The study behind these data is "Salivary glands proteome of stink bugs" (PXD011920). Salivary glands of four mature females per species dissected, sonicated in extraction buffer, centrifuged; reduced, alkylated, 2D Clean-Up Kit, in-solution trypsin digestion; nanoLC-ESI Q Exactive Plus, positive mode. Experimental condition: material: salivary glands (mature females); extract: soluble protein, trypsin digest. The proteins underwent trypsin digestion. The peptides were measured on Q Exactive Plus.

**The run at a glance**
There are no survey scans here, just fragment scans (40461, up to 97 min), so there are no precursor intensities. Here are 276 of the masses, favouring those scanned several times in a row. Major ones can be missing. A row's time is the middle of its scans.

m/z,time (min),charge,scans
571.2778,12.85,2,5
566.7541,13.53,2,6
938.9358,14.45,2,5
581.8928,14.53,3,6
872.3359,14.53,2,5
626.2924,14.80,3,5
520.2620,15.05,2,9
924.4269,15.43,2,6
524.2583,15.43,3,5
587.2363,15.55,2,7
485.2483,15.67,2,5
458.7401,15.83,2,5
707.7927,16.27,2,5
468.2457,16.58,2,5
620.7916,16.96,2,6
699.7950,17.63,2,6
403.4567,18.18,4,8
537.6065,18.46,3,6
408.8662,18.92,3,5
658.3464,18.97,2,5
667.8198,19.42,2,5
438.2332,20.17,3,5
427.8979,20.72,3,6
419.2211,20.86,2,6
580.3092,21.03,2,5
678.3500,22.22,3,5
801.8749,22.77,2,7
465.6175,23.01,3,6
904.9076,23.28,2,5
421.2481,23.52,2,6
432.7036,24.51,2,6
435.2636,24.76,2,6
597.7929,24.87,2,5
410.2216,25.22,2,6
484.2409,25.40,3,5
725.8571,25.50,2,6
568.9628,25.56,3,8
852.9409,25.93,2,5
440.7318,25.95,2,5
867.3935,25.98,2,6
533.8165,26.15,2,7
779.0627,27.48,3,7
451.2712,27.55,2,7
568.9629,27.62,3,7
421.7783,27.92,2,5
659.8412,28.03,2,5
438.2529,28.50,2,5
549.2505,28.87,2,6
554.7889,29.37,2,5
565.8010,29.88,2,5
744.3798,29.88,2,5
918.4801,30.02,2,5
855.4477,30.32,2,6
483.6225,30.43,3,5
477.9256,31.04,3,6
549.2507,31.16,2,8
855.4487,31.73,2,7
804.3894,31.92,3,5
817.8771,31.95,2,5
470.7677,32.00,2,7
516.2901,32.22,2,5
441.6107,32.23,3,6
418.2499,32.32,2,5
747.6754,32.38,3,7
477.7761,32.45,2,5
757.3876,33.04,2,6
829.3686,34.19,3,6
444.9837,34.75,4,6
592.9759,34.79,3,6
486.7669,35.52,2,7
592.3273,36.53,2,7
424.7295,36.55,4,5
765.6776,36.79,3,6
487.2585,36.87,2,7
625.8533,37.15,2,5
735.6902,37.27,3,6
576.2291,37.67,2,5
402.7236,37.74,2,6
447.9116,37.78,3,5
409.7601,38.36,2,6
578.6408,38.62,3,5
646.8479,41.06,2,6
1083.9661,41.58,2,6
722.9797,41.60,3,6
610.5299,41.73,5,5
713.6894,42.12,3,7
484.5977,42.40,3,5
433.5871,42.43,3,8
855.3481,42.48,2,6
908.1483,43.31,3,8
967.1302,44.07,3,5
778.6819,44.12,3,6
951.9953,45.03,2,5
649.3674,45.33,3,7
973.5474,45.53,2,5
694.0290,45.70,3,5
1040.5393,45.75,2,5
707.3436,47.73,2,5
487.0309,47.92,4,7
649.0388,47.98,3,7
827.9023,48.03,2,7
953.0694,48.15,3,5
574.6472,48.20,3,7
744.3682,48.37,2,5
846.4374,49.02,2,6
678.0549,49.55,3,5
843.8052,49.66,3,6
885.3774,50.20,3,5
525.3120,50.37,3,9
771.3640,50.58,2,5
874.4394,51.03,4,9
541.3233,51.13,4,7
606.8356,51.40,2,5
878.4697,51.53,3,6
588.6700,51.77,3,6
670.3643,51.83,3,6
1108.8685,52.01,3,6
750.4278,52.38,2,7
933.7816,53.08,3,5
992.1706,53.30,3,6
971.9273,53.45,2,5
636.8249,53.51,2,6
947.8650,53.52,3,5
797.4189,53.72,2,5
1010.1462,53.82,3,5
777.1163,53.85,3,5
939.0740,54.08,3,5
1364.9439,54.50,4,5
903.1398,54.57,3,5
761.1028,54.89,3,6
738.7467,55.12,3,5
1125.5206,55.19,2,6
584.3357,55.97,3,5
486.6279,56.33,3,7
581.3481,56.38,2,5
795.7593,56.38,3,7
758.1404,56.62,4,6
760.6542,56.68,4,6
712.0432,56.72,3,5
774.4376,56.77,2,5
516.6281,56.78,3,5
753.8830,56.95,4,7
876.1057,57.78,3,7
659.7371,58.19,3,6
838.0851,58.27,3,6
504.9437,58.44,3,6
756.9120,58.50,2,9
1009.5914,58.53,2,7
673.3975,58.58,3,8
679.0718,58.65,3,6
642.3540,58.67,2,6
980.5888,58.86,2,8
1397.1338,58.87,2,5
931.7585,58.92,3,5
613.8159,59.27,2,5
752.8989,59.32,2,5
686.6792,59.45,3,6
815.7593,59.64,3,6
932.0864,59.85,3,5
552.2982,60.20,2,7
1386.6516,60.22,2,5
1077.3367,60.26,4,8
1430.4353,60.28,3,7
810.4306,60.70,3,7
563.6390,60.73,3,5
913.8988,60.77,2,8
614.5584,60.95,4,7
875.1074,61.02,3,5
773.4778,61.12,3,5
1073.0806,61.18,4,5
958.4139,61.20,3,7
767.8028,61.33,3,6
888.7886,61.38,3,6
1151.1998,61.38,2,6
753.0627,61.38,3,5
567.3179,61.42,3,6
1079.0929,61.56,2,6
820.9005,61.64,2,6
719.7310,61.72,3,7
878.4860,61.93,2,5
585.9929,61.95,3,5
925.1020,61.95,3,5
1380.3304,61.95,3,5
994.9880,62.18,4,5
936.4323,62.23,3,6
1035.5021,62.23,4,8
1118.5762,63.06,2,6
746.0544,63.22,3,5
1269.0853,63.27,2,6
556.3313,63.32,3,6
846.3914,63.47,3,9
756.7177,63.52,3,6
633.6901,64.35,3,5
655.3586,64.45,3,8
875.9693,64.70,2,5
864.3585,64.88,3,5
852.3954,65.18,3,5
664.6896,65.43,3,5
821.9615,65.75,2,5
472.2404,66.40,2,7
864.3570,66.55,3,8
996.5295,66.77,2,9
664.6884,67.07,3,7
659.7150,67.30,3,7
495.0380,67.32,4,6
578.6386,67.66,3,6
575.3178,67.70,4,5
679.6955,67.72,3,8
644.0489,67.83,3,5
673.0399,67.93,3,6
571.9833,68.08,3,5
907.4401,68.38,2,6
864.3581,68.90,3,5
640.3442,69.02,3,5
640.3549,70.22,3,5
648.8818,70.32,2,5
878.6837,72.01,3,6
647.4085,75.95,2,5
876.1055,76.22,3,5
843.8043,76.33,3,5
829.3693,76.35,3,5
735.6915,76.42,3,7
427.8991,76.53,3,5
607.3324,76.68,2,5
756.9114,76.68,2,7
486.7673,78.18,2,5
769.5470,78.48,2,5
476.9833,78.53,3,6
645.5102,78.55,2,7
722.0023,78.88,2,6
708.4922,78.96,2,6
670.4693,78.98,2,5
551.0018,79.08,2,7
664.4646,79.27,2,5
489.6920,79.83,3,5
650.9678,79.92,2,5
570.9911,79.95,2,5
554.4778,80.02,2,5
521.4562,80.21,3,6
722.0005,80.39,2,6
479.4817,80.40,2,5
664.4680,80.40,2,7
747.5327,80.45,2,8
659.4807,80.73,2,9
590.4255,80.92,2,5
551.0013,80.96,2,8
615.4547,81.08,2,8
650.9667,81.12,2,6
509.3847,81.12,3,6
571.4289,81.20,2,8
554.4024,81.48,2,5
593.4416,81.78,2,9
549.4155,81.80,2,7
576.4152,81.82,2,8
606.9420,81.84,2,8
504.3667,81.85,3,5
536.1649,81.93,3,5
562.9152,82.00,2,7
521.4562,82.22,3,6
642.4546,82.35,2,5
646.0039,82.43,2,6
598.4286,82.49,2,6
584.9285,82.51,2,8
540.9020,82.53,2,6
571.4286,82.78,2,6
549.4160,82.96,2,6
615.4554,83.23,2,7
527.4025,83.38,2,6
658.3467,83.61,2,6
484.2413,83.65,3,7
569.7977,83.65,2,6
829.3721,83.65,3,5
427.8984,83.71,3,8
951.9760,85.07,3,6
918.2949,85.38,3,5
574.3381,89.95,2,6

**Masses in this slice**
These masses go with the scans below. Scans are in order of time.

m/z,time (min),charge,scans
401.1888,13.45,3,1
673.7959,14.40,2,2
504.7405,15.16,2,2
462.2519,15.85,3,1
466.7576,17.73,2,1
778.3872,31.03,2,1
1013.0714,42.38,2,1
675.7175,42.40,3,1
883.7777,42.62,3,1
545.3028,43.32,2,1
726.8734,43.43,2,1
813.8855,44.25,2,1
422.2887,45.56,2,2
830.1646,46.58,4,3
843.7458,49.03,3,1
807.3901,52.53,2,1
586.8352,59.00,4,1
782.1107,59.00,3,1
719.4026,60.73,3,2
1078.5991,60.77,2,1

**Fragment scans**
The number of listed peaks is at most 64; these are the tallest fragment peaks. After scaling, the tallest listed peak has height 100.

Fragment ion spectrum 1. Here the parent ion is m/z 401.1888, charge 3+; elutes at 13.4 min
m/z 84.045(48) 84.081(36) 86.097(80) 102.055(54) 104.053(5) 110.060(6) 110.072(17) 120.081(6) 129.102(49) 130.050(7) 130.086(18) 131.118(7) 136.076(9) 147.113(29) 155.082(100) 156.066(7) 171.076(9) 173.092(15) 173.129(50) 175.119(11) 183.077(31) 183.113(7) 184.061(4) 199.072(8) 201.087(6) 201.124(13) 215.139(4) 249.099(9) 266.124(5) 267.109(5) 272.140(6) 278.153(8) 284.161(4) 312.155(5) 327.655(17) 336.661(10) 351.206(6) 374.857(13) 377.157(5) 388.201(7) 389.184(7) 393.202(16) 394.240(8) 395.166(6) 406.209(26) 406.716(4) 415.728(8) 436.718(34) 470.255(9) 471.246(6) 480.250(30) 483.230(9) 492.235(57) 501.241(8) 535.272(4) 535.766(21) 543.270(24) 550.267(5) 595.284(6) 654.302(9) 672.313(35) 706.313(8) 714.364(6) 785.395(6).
Assigned peaks: y1 at 147.113, y2 at 278.153, y3 at 406.209, y4 at 543.270, y4(2+) at 272.140, y5 at 672.313, y5(2+) at 336.661, y6 at 785.395, y6(2+) at 393.202, y7(2+) at 436.718, y8(2+) at 501.241, b2 at 201.087, y1-H2O at 129.102, y1-NH3 at 130.086, y3-H2O at 388.201, y3-NH3 at 389.184, y5-H2O at 654.302, y5-H2O(2+) at 327.655, y8-H2O(2+) at 492.235, b2-H2O at 183.077, a1 at 102.055, a2 at 173.092, SI-CO internal at 173.129, SI-H2O internal at 183.113, SI internal at 201.124, EH-H2O internal at 249.099, HQ internal at 266.124, EH internal at 267.109, EHQ-H2O internal at 377.157, EHQ internal at 395.166, immonium E-H2O at 84.045, immonium K-NH3 at 84.081, immonium L/I at 86.097, immonium M at 104.053, immonium H at 110.072
Candidate: EAESIEHQMK 0.99

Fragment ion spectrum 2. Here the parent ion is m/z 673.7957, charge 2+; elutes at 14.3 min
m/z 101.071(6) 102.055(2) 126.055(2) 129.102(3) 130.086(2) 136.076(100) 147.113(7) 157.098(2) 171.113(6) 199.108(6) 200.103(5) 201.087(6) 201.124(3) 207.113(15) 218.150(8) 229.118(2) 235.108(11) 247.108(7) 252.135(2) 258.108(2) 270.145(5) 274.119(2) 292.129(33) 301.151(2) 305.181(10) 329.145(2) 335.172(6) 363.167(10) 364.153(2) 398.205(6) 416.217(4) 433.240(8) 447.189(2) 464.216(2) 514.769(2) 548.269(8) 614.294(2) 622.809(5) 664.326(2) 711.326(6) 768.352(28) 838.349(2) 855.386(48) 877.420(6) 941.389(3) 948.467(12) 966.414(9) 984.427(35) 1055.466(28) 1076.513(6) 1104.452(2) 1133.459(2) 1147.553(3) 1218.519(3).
Assigned peaks: y1 at 147.113, y2 at 218.150, y3 at 305.181, y4 at 433.240, y5 at 548.269, y6 at 711.326, y7 at 768.352, y8 at 855.386, y9 at 984.427, y10 at 1055.466, y11 at 1218.519, b3 at 292.129, b4 at 363.167, y1-H2O at 129.102, y1-NH3 at 130.086, y2-NH3 at 201.124, y4-NH3 at 416.217, y8-NH3 at 838.349, y9-H2O at 966.414, b3-H2O at 274.119, a2 at 101.071, a4 at 335.172, AE internal at 201.087, AY-CO internal at 207.113, AY internal at 235.108, YAE internal at 364.153, immonium E at 102.055, immonium Y at 136.076
Candidate: GAYAESGYDQSAK 0.99

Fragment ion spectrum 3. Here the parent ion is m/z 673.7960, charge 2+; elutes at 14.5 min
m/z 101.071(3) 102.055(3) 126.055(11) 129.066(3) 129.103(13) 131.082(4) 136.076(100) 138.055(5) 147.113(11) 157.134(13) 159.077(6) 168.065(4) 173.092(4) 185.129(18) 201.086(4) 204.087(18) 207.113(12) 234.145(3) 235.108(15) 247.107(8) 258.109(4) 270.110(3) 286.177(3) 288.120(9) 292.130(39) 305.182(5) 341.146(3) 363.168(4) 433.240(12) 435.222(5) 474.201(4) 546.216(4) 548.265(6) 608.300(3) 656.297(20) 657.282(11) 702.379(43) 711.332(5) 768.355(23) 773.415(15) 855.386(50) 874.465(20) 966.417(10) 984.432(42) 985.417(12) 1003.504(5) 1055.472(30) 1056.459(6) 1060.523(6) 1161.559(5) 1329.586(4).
Same precursor as scan 2 and at about the same time. Recurring here: that scan's y3, y4, y5, y6, y7, y8, y9 and y10.
Assigned peaks: y1 at 147.113, y3 at 305.182, y4 at 433.240, y5 at 548.265, y6 at 711.332, y7 at 768.355, y8 at 855.386, y9 at 984.432, y10 at 1055.472, b2 at 129.066, b3 at 292.130, b4 at 363.168, y1-H2O at 129.103, y9-H2O at 966.417, b5-H2O at 474.201, a2 at 101.071, SA-CO internal at 131.082, SA internal at 159.077, AE-CO internal at 173.092, AE internal at 201.086, AY-CO internal at 207.113, AY internal at 235.108, AES-H2O internal at 270.110, AES internal at 288.120, immonium E at 102.055, immonium Y at 136.076
Candidate: GAYAESGYDQSAK 0.99

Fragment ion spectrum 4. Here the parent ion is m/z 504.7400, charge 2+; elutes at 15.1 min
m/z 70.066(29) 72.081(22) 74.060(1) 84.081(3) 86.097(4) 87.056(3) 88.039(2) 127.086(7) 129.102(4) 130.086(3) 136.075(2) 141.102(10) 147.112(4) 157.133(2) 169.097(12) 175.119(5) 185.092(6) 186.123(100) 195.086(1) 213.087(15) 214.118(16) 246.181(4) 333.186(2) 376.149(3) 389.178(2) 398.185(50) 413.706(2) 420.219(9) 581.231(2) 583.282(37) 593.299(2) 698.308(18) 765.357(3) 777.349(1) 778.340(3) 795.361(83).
Assigned peaks: y1 at 175.119, y3 at 333.186, y4 at 420.219, y5 at 583.282, y6 at 698.308, y7 at 795.361, y7(2+) at 398.185, b2 at 214.118, y7-H2O at 777.349, y7-NH3 at 778.340, y7-H2O(2+) at 389.178, a1 at 87.056, a2 at 186.123, PD-CO internal at 185.092, PD internal at 213.087, PDY internal at 376.149, immonium P at 70.066, immonium V at 72.081, immonium D at 88.039, immonium Y at 136.075
Candidate: NVPDYSASR 0.99

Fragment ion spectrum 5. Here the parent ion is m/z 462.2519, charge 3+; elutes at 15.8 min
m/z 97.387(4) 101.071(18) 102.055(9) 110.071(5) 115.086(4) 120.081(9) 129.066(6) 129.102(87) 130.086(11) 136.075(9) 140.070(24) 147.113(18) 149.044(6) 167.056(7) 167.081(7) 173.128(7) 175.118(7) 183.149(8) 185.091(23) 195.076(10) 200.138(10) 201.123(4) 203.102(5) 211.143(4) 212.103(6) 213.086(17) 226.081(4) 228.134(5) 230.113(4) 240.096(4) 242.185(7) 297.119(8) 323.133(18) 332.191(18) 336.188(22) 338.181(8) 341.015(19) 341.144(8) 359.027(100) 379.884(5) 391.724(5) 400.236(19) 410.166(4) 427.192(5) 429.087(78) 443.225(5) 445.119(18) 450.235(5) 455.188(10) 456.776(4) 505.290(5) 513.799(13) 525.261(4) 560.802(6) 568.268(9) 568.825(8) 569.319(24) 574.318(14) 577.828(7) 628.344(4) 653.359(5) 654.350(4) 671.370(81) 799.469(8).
Assigned peaks: no assignments
Candidate: no confident match

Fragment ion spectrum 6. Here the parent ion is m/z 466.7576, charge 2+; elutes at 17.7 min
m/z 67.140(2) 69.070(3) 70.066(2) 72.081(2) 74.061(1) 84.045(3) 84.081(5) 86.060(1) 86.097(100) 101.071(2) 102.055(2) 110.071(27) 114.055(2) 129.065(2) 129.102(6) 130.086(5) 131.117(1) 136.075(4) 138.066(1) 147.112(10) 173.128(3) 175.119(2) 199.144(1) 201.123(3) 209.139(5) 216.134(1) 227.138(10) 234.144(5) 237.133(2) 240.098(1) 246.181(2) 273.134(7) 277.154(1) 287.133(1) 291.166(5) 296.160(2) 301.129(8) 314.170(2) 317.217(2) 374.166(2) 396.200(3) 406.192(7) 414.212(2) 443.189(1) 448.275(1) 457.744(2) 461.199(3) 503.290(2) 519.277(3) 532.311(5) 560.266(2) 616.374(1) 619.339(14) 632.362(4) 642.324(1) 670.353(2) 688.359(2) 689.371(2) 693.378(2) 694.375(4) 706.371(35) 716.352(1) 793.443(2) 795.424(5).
Assigned peaks: y1 at 147.112, y2 at 246.181, y3 at 317.217, y5 at 532.311, y6 at 619.339, y7 at 706.371, b1 at 114.055, b2 at 227.138, b3 at 314.170, y1-H2O at 129.102, y1-NH3 at 130.086, y7-H2O at 688.359, b3-H2O at 296.160, a1 at 86.060, a2 at 199.144, IS-CO internal at 173.128, IS internal at 201.123, SQA internal at 287.133, SSQA internal at 374.166, immonium V at 72.081, immonium Q-NH3 at 84.045, immonium K-NH3 at 84.081, immonium L/I at 86.097, immonium Q at 101.071
Candidate: (+42.01)-AISSSQAVK 0.99

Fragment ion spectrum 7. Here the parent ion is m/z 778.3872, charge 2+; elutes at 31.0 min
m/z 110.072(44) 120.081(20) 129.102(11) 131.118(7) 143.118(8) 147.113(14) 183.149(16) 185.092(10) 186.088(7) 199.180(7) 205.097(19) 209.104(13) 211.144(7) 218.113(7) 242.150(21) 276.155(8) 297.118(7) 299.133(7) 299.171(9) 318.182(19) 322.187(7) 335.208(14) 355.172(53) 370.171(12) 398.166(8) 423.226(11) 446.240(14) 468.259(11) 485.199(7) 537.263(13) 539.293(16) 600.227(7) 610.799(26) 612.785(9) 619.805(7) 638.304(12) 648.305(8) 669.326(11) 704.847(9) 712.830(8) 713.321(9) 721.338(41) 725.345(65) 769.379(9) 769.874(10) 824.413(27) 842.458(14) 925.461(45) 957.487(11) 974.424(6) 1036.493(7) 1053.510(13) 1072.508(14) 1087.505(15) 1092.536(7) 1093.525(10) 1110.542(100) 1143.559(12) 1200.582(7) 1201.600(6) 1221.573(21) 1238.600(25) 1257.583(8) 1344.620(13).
Assigned peaks: y1 at 147.113, y2 at 276.155, y3 at 423.226, y4 at 537.263, y6 at 725.345, y7 at 824.413, y8 at 925.461, y9 at 1053.510, y10 at 1110.542, y11 at 1238.600, y11(2+) at 619.805, y13(2+) at 704.847, b2 at 205.097, b3 at 318.182, b4 at 446.240, y1-H2O at 129.102, y9-NH3 at 1036.493, y10-H2O at 1092.536, y10-NH3 at 1093.525, y11-NH3 at 1221.573, y11-H2O(2+) at 610.799, parent-H2O(2+) at 769.379, parent-NH3(2+) at 769.874, QG internal at 186.088, IQ internal at 242.150, GIQ internal at 299.171, immonium F at 120.081
Candidate: FGIQGQTVSTNFEK 0.90

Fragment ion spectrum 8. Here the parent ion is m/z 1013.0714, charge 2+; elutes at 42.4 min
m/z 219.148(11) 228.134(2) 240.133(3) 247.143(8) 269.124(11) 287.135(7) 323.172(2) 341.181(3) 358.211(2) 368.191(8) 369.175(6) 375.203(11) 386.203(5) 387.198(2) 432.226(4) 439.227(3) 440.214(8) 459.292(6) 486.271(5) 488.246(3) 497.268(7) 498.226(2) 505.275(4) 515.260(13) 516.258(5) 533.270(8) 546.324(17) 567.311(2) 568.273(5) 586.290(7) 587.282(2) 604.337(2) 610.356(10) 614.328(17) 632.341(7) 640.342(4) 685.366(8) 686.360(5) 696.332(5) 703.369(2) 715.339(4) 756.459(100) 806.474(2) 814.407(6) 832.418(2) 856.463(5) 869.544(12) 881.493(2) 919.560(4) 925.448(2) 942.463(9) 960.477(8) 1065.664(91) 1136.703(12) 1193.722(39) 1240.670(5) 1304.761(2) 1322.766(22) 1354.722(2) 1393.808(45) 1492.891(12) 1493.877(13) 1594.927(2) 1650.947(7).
Assigned peaks: y4 at 459.292, y5 at 546.324, y7 at 756.459, y8 at 869.544, y10 at 1065.664, y11 at 1136.703, y12 at 1193.722, y13 at 1322.766, y14 at 1393.808, y17 at 1650.947, b2 at 247.143, b3 at 375.203, b4 at 432.226, b5 at 533.270, b6 at 632.341, b7 at 703.369, b8 at 832.418, b10 at 960.477, y13-H2O at 1304.761, y18-NH3(2+) at 881.493, b5-H2O at 515.260, b6-H2O at 614.328, b7-H2O at 685.366, b8-H2O at 814.407, b10-H2O at 942.463, a2 at 219.148, a5 at 505.275, VQ internal at 228.134, QGT-H2O internal at 269.124, QGT internal at 287.135, VQGT internal at 386.203, PISAQ internal at 497.268, PISAQL internal at 610.356
Candidate: FVQGTVAEGAPVIPISAQLK 0.99

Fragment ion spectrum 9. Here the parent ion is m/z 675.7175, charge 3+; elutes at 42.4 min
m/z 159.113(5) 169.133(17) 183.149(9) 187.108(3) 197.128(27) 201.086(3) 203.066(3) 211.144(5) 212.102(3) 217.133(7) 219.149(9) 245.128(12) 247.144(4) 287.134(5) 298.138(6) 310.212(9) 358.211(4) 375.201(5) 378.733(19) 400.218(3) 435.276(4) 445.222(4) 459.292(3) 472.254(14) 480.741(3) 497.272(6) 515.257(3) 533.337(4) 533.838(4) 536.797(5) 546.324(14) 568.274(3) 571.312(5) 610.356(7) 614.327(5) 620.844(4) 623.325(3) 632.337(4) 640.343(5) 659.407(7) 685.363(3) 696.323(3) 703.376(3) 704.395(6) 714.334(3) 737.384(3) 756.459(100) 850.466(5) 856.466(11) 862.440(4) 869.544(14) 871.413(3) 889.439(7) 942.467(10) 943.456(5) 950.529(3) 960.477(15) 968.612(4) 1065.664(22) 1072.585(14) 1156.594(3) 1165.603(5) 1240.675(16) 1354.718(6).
Same neutral mass as scan 8, in a different charge state and at about the same time. Shared peaks include scan 8's b6, b7, b10, y4, y5, y7, y8 and y10.
Assigned peaks: y4 at 459.292, y5 at 546.324, y6 at 659.407, y7 at 756.459, y7(2+) at 378.733, y8 at 869.544, y8(2+) at 435.276, y9 at 968.612, y10 at 1065.664, y10(2+) at 533.337, b2 at 247.144, b3 at 375.201, b6 at 632.337, b7 at 703.376, b9 at 889.439, b10 at 960.477, b12 at 1156.594, b5-H2O at 515.257, b6-H2O at 614.327, b7-H2O at 685.363, b10-H2O at 942.467, b10-NH3 at 943.456, a2 at 219.149, PV-CO internal at 169.133, IP-CO internal at 183.149, PV internal at 197.128, AE internal at 201.086, IP internal at 211.144, QGT internal at 287.134, PVI internal at 310.212, ISAQ internal at 400.218, PISAQ internal at 497.272, PISAQL internal at 610.356, y10(2+) isotope at 533.838
Candidate: FVQGTVAEGAPVIPISAQLK 0.99

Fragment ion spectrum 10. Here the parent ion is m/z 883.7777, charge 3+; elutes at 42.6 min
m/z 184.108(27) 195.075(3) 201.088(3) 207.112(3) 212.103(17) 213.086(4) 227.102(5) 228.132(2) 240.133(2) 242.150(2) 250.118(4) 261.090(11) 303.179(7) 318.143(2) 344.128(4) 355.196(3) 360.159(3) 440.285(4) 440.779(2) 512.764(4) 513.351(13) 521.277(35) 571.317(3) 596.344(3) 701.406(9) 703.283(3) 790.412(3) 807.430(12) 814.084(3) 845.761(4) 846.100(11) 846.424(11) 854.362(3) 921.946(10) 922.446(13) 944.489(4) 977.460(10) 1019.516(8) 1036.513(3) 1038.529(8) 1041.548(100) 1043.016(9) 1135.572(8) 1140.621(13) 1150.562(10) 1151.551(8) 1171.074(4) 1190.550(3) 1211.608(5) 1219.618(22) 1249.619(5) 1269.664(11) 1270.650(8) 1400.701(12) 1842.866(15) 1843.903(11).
Assigned peaks: y4 at 513.351, y6 at 701.406, y8 at 944.489, y9 at 1041.548, y9(2+) at 521.277, y10 at 1140.621, y11 at 1269.664, y12 at 1400.701, y16 at 1842.866, y16(2+) at 921.946, y21(2+) at 1171.074, y22(2+) at 1219.618, y23(3+) at 845.761, b2 at 212.103, b8 at 807.430, b10 at 1019.516, b11 at 1150.562, b12 at 1249.619, y9-NH3(2+) at 512.764, y17-NH3(2+) at 977.460, b2-NH3 at 195.075, b8-NH3 at 790.412, a2 at 184.108, PD internal at 213.086, IQ internal at 242.150, ME internal at 261.090, PDM internal at 344.128, PGTV internal at 355.196, VME internal at 360.159, y23(3+) isotope at 846.100, y16(2+) isotope at 922.446
Candidate: NPPGTVIQPDMVMEVPNEGMPIKR 0.99

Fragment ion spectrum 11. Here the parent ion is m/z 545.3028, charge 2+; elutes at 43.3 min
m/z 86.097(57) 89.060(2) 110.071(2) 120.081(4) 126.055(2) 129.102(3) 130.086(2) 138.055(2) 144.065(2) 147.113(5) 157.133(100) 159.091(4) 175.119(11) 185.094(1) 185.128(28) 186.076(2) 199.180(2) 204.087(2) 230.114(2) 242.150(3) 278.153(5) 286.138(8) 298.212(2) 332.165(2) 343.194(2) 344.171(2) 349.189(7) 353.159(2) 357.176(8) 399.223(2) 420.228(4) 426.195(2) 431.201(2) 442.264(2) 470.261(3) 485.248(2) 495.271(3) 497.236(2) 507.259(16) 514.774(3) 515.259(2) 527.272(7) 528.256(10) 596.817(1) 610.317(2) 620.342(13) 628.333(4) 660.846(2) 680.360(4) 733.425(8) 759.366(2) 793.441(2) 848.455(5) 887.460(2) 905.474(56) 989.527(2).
Assigned peaks: y1 at 147.113, y2 at 278.153, y3 at 349.189, y4 at 420.228, y5 at 507.259, y6 at 620.342, y7 at 733.425, y8 at 848.455, y9 at 905.474, b2 at 185.128, b3 at 242.150, b4 at 357.176, b5 at 470.261, y1-H2O at 129.102, y1-NH3 at 130.086, y3-NH3 at 332.165, y9-H2O at 887.460, a2 at 157.133, a5 at 442.264, SAA internal at 230.114, IGD internal at 286.138, ISAA internal at 343.194, IGDL internal at 399.223, immonium L/I at 86.097
Candidate: AIGDLISAAMK 0.99

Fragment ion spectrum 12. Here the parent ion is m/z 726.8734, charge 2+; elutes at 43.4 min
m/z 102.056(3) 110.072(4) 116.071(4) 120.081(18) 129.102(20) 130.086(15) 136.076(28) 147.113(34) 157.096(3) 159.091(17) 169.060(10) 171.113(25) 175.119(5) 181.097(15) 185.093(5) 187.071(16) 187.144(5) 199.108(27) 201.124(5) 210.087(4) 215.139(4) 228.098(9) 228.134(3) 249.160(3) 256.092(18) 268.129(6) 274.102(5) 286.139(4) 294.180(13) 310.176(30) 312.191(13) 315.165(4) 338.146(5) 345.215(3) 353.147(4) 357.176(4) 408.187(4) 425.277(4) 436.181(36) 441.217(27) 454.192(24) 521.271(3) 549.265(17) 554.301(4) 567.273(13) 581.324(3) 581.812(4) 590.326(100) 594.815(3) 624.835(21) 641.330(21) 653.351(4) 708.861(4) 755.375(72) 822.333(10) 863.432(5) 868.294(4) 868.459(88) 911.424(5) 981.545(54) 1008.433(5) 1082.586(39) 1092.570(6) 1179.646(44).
Assigned peaks: y1 at 147.113, y2 at 310.176, y3 at 441.217, y4 at 554.301, y5 at 641.330, y6 at 755.375, y7 at 868.459, y8 at 981.545, y9 at 1082.586, y10 at 1179.646, y10(2+) at 590.326, b2 at 187.071, b3 at 274.102, y1-H2O at 129.102, y1-NH3 at 130.086, y10-H2O(2+) at 581.324, y10-NH3(2+) at 581.812, y11-H2O(2+) at 624.835, y12-H2O(2+) at 653.351, b2-H2O at 169.060, b3-H2O at 256.092, b4-H2O at 353.147, b5-H2O at 454.192, b6-H2O at 567.273, a1 at 102.056, SP-CO internal at 157.096, PT-CO internal at 171.113, PT-H2O internal at 181.097, SP internal at 185.093, TL-CO internal at 187.144, PT internal at 199.108, SL internal at 201.124, TL internal at 215.139, LN internal at 228.134, SPT-H2O internal at 268.129, SPT internal at 286.139, PTL-H2O internal at 294.180, PTL internal at 312.191, LNS internal at 315.165, PTLL internal at 425.277, immonium Y at 136.076
Candidate: EGSPTLLNSLMYK 0.99

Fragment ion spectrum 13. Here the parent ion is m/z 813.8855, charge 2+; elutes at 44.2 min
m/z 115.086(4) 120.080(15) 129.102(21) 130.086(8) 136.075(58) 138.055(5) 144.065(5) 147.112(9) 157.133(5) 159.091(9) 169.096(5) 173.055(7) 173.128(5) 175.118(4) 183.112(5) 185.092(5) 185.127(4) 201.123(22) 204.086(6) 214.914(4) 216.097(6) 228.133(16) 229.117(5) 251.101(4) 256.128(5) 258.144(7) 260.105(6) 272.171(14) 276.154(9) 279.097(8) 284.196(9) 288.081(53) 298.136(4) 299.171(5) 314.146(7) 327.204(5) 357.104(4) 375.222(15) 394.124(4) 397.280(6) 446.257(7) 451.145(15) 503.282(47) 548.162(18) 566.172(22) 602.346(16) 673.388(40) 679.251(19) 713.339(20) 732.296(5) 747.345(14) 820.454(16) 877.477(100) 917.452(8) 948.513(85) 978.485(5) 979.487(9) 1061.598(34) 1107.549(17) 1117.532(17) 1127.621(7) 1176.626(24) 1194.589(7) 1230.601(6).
Assigned peaks: y1 at 147.112, y2 at 276.154, y3 at 375.222, y4 at 446.257, y5 at 503.282, y6 at 602.346, y7 at 673.388, y8 at 820.454, y9 at 877.477, y10 at 948.513, y11 at 1061.598, y12 at 1176.626, b2 at 173.055, b3 at 288.081, b4 at 451.145, b5 at 566.172, b6 at 679.251, y1-H2O at 129.102, y1-NH3 at 130.086, y2-H2O at 258.144, b5-H2O at 548.162, LA-CO internal at 157.133, LA internal at 185.127, DL-CO internal at 201.123, AVG internal at 228.133, DL internal at 229.117, DY-CO internal at 251.101, DY internal at 279.097, AVGA internal at 299.171, VGAV internal at 327.204, DYD internal at 394.124, immonium F at 120.080, immonium Y at 136.075
Candidate: DGDYDLAGFAVGAVEK 0.99
Probably co-isolated: VIAIIAEGIPENMTR (2+, m/z 813.95): y1 at 175.118, b3 at 284.196, b4 at 397.280, y6 at 747.345, y8 at 917.452, y10 at 1117.532

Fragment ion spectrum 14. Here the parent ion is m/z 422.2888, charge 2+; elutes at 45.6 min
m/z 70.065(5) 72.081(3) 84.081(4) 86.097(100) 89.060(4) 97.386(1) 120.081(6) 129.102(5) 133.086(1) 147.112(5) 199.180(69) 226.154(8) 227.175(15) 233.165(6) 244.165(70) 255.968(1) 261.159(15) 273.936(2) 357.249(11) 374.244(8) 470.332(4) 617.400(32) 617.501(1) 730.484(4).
Assigned peaks: y1 at 147.112, y2 at 244.165, y3 at 357.249, y5 at 617.400, y6 at 730.484, b2 at 227.175, y1-H2O at 129.102, y2-H2O at 226.154, a2 at 199.180, IF-CO internal at 233.165, IF internal at 261.159, LIF internal at 374.244, immonium P at 70.065, immonium K-NH3 at 84.081, immonium L/I at 86.097, immonium F at 120.081
Candidate: ILIFLPK 0.40; else ILLFLPK 0.40
Mass alone cannot separate the I and L versions.

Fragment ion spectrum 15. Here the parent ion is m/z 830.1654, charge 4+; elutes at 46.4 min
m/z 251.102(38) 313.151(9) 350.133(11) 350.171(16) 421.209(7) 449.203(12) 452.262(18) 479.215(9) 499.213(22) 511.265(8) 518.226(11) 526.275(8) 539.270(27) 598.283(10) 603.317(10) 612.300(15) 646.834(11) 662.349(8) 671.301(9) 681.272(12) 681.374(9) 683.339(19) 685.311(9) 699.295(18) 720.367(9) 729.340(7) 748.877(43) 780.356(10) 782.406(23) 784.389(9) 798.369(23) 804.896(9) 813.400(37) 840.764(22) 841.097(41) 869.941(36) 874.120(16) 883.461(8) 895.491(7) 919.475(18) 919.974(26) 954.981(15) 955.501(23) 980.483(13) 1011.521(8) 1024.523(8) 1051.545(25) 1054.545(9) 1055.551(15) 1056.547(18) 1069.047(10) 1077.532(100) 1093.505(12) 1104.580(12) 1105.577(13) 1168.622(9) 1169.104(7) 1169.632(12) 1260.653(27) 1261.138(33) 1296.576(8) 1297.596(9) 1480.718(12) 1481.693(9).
Assigned peaks: no assignments
Candidate: no peptide assigned

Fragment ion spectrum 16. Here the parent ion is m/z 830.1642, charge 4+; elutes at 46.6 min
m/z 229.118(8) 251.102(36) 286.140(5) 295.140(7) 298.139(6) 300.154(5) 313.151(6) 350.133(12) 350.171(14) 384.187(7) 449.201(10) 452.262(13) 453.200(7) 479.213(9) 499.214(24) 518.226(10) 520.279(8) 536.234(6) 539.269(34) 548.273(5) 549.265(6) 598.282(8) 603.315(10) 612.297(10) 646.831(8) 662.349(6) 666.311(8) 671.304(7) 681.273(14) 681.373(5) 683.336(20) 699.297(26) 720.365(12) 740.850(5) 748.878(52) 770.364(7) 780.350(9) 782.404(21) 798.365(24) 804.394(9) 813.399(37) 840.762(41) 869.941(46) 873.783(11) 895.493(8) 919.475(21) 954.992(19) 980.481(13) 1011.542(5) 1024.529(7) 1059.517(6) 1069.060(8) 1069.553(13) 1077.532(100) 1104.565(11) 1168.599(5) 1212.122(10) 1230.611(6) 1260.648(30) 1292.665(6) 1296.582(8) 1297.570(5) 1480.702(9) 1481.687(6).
Assigned peaks: no assignments
Candidate: no confident match

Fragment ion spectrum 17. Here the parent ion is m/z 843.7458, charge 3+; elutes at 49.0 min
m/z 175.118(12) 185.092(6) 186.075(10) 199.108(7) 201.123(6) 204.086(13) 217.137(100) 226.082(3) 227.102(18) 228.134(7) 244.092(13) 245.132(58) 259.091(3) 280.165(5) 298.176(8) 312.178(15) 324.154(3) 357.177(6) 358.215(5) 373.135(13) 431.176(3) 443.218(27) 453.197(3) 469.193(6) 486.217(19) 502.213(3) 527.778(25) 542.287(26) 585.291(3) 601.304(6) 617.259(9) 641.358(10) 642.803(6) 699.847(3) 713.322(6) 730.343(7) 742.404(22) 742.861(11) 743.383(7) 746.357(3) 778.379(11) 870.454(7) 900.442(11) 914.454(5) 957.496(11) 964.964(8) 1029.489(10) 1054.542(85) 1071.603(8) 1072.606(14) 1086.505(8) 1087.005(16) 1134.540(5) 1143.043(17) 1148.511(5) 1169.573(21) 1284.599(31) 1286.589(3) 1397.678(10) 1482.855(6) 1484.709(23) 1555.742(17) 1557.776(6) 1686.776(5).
Assigned peaks: y1 at 175.118, y2 at 312.178, y3 at 443.218, y4 at 542.287, y5 at 641.358, y6 at 742.404, y7 at 870.454, y8 at 957.496, y9 at 1054.542, y9(2+) at 527.778, y10 at 1169.573, y10(2+) at 585.291, y11 at 1284.599, y11(2+) at 642.803, y12 at 1397.678, y13 at 1484.709, y13(2+) at 742.861, y14 at 1555.742, y14(2+) at 778.379, y15 at 1686.776, y16(2+) at 900.442, y17(2+) at 964.964, y18(2+) at 1029.489, y19(2+) at 1086.505, y20(2+) at 1143.043, b2 at 245.132, b3 at 358.215, b5 at 601.304, b6 at 730.343, y20-NH3(2+) at 1134.540, b6-NH3 at 713.322, a2 at 217.137, PS internal at 185.092, SL internal at 201.123, NE-H2O internal at 226.082, IN internal at 228.134, NE internal at 244.092, EE internal at 259.091, INE internal at 357.177, NEE internal at 373.135, SLDD internal at 431.176, INEE internal at 486.217, y19(2+) isotope at 1087.005
Candidate: MIINEELMASLDDPSQTVVMHR 0.99

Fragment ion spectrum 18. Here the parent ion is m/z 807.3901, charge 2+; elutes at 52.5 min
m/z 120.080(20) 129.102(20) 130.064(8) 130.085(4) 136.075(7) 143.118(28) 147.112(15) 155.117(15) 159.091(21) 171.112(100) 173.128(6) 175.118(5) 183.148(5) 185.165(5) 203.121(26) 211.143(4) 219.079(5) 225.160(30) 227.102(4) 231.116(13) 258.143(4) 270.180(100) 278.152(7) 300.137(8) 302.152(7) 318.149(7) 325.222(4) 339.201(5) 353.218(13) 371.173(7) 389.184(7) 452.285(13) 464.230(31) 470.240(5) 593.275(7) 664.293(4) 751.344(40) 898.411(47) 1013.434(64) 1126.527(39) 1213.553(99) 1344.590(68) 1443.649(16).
Assigned peaks: y1 at 147.112, y2 at 278.152, y3 at 464.230, y4 at 593.275, y6 at 751.344, y7 at 898.411, y8 at 1013.434, y9 at 1126.527, y10 at 1213.553, y11 at 1344.590, y12 at 1443.649, b2 at 171.112, b3 at 270.180, y1-H2O at 129.102, y1-NH3 at 130.085, y11-NH3(2+) at 664.293, b5-H2O at 470.240, a2 at 143.118, VM-CO internal at 203.121, MS internal at 219.079, VM internal at 231.116, VMS-H2O internal at 300.137, AVM internal at 302.152, VMS internal at 318.149, AVMS internal at 389.184, immonium F at 120.080, immonium W at 159.091
Candidate: VAVMSIDFGTEWMK 0.99

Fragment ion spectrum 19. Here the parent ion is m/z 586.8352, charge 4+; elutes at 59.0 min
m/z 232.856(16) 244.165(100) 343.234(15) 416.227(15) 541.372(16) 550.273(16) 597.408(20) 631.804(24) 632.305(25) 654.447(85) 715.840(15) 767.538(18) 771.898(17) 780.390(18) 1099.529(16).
Assigned peaks: y2 at 244.165, y3 at 343.234, y5 at 541.372, y6 at 654.447, y7 at 767.538, b9 at 1099.529, b9(2+) at 550.273, b10(2+) at 631.804, b13-H2O(2+) at 780.390, b10(2+) isotope at 632.305
Candidate: KEHFILDSEYLTTLLVVVPK 0.90

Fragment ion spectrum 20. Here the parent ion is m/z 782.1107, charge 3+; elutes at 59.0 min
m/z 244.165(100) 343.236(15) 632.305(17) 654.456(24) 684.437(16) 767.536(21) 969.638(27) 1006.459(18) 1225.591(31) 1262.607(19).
The same neutral mass as scan 19, at another charge and at about the same time. Shared peaks include scan 19's y2, y3, y6 and y7.
Assigned peaks: y2 at 244.165, y3 at 343.236, y6 at 654.456, y7 at 767.536, y9 at 969.638, b10 at 1262.607
Candidate: KEHFILDSEYLTTLLVVVPK 0.90

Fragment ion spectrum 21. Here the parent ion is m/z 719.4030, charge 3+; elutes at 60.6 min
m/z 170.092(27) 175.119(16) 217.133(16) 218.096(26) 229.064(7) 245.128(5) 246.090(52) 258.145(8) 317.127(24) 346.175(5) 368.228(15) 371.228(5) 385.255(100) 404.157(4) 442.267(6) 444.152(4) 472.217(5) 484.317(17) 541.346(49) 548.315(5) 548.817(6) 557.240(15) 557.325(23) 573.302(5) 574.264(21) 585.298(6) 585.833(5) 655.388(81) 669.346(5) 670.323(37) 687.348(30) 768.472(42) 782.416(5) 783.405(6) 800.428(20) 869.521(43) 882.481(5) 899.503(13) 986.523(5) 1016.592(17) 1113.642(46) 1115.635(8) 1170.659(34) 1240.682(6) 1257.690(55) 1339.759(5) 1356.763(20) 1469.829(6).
Assigned peaks: no assignments
Candidate: no confident match

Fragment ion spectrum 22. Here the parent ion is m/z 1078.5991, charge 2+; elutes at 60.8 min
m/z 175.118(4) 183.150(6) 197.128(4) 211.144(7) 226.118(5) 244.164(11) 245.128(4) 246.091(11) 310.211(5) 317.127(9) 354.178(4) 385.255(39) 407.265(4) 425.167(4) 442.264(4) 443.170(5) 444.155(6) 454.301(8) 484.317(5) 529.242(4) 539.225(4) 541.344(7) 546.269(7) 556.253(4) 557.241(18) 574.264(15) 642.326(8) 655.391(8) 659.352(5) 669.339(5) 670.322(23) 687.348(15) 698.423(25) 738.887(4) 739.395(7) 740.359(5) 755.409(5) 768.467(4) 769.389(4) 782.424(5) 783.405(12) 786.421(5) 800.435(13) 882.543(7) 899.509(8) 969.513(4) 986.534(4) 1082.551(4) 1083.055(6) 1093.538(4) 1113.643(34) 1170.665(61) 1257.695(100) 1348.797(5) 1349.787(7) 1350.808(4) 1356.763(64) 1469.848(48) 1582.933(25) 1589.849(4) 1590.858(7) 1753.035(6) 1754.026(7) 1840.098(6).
Assigned peaks: no assignments
Candidate: no peptide assigned

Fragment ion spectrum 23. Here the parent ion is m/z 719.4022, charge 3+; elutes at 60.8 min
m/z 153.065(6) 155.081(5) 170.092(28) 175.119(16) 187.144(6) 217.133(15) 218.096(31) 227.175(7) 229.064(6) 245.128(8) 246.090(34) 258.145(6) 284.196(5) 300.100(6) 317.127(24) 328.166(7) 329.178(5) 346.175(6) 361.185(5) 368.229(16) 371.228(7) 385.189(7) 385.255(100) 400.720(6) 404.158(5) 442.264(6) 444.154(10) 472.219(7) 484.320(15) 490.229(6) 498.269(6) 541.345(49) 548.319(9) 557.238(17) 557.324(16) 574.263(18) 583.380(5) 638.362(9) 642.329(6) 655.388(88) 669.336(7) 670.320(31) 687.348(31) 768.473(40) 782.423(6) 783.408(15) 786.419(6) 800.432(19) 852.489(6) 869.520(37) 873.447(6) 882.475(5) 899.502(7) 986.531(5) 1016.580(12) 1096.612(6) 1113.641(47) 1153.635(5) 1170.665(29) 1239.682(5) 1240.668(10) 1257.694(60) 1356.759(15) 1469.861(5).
Assigned peaks: no assignments
Candidate: no reliable match

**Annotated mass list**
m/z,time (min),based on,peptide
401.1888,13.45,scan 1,EAESIEHQMK
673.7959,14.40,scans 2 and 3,GAYAESGYDQSAK
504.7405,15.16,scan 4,NVPDYSASR
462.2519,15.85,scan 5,unknown
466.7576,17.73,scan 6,(+42.01)-AISSSQAVK
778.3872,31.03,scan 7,FGIQGQTVSTNFEK
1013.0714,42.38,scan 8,FVQGTVAEGAPVIPISAQLK
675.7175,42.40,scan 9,FVQGTVAEGAPVIPISAQLK
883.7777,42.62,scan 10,NPPGTVIQPDMVMEVPNEGMPIKR
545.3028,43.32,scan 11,AIGDLISAAMK
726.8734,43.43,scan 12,EGSPTLLNSLMYK
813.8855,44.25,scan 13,DGDYDLAGFAVGAVEK
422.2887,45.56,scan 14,ILIFLPK (only a guess)
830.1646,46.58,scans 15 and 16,unknown
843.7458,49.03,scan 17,MIINEELMASLDDPSQTVVMHR
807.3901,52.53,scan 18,VAVMSIDFGTEWMK
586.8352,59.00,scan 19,KEHFILDSEYLTTLLVVVPK
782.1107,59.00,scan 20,KEHFILDSEYLTTLLVVVPK
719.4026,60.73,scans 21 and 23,unknown
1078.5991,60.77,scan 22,unknown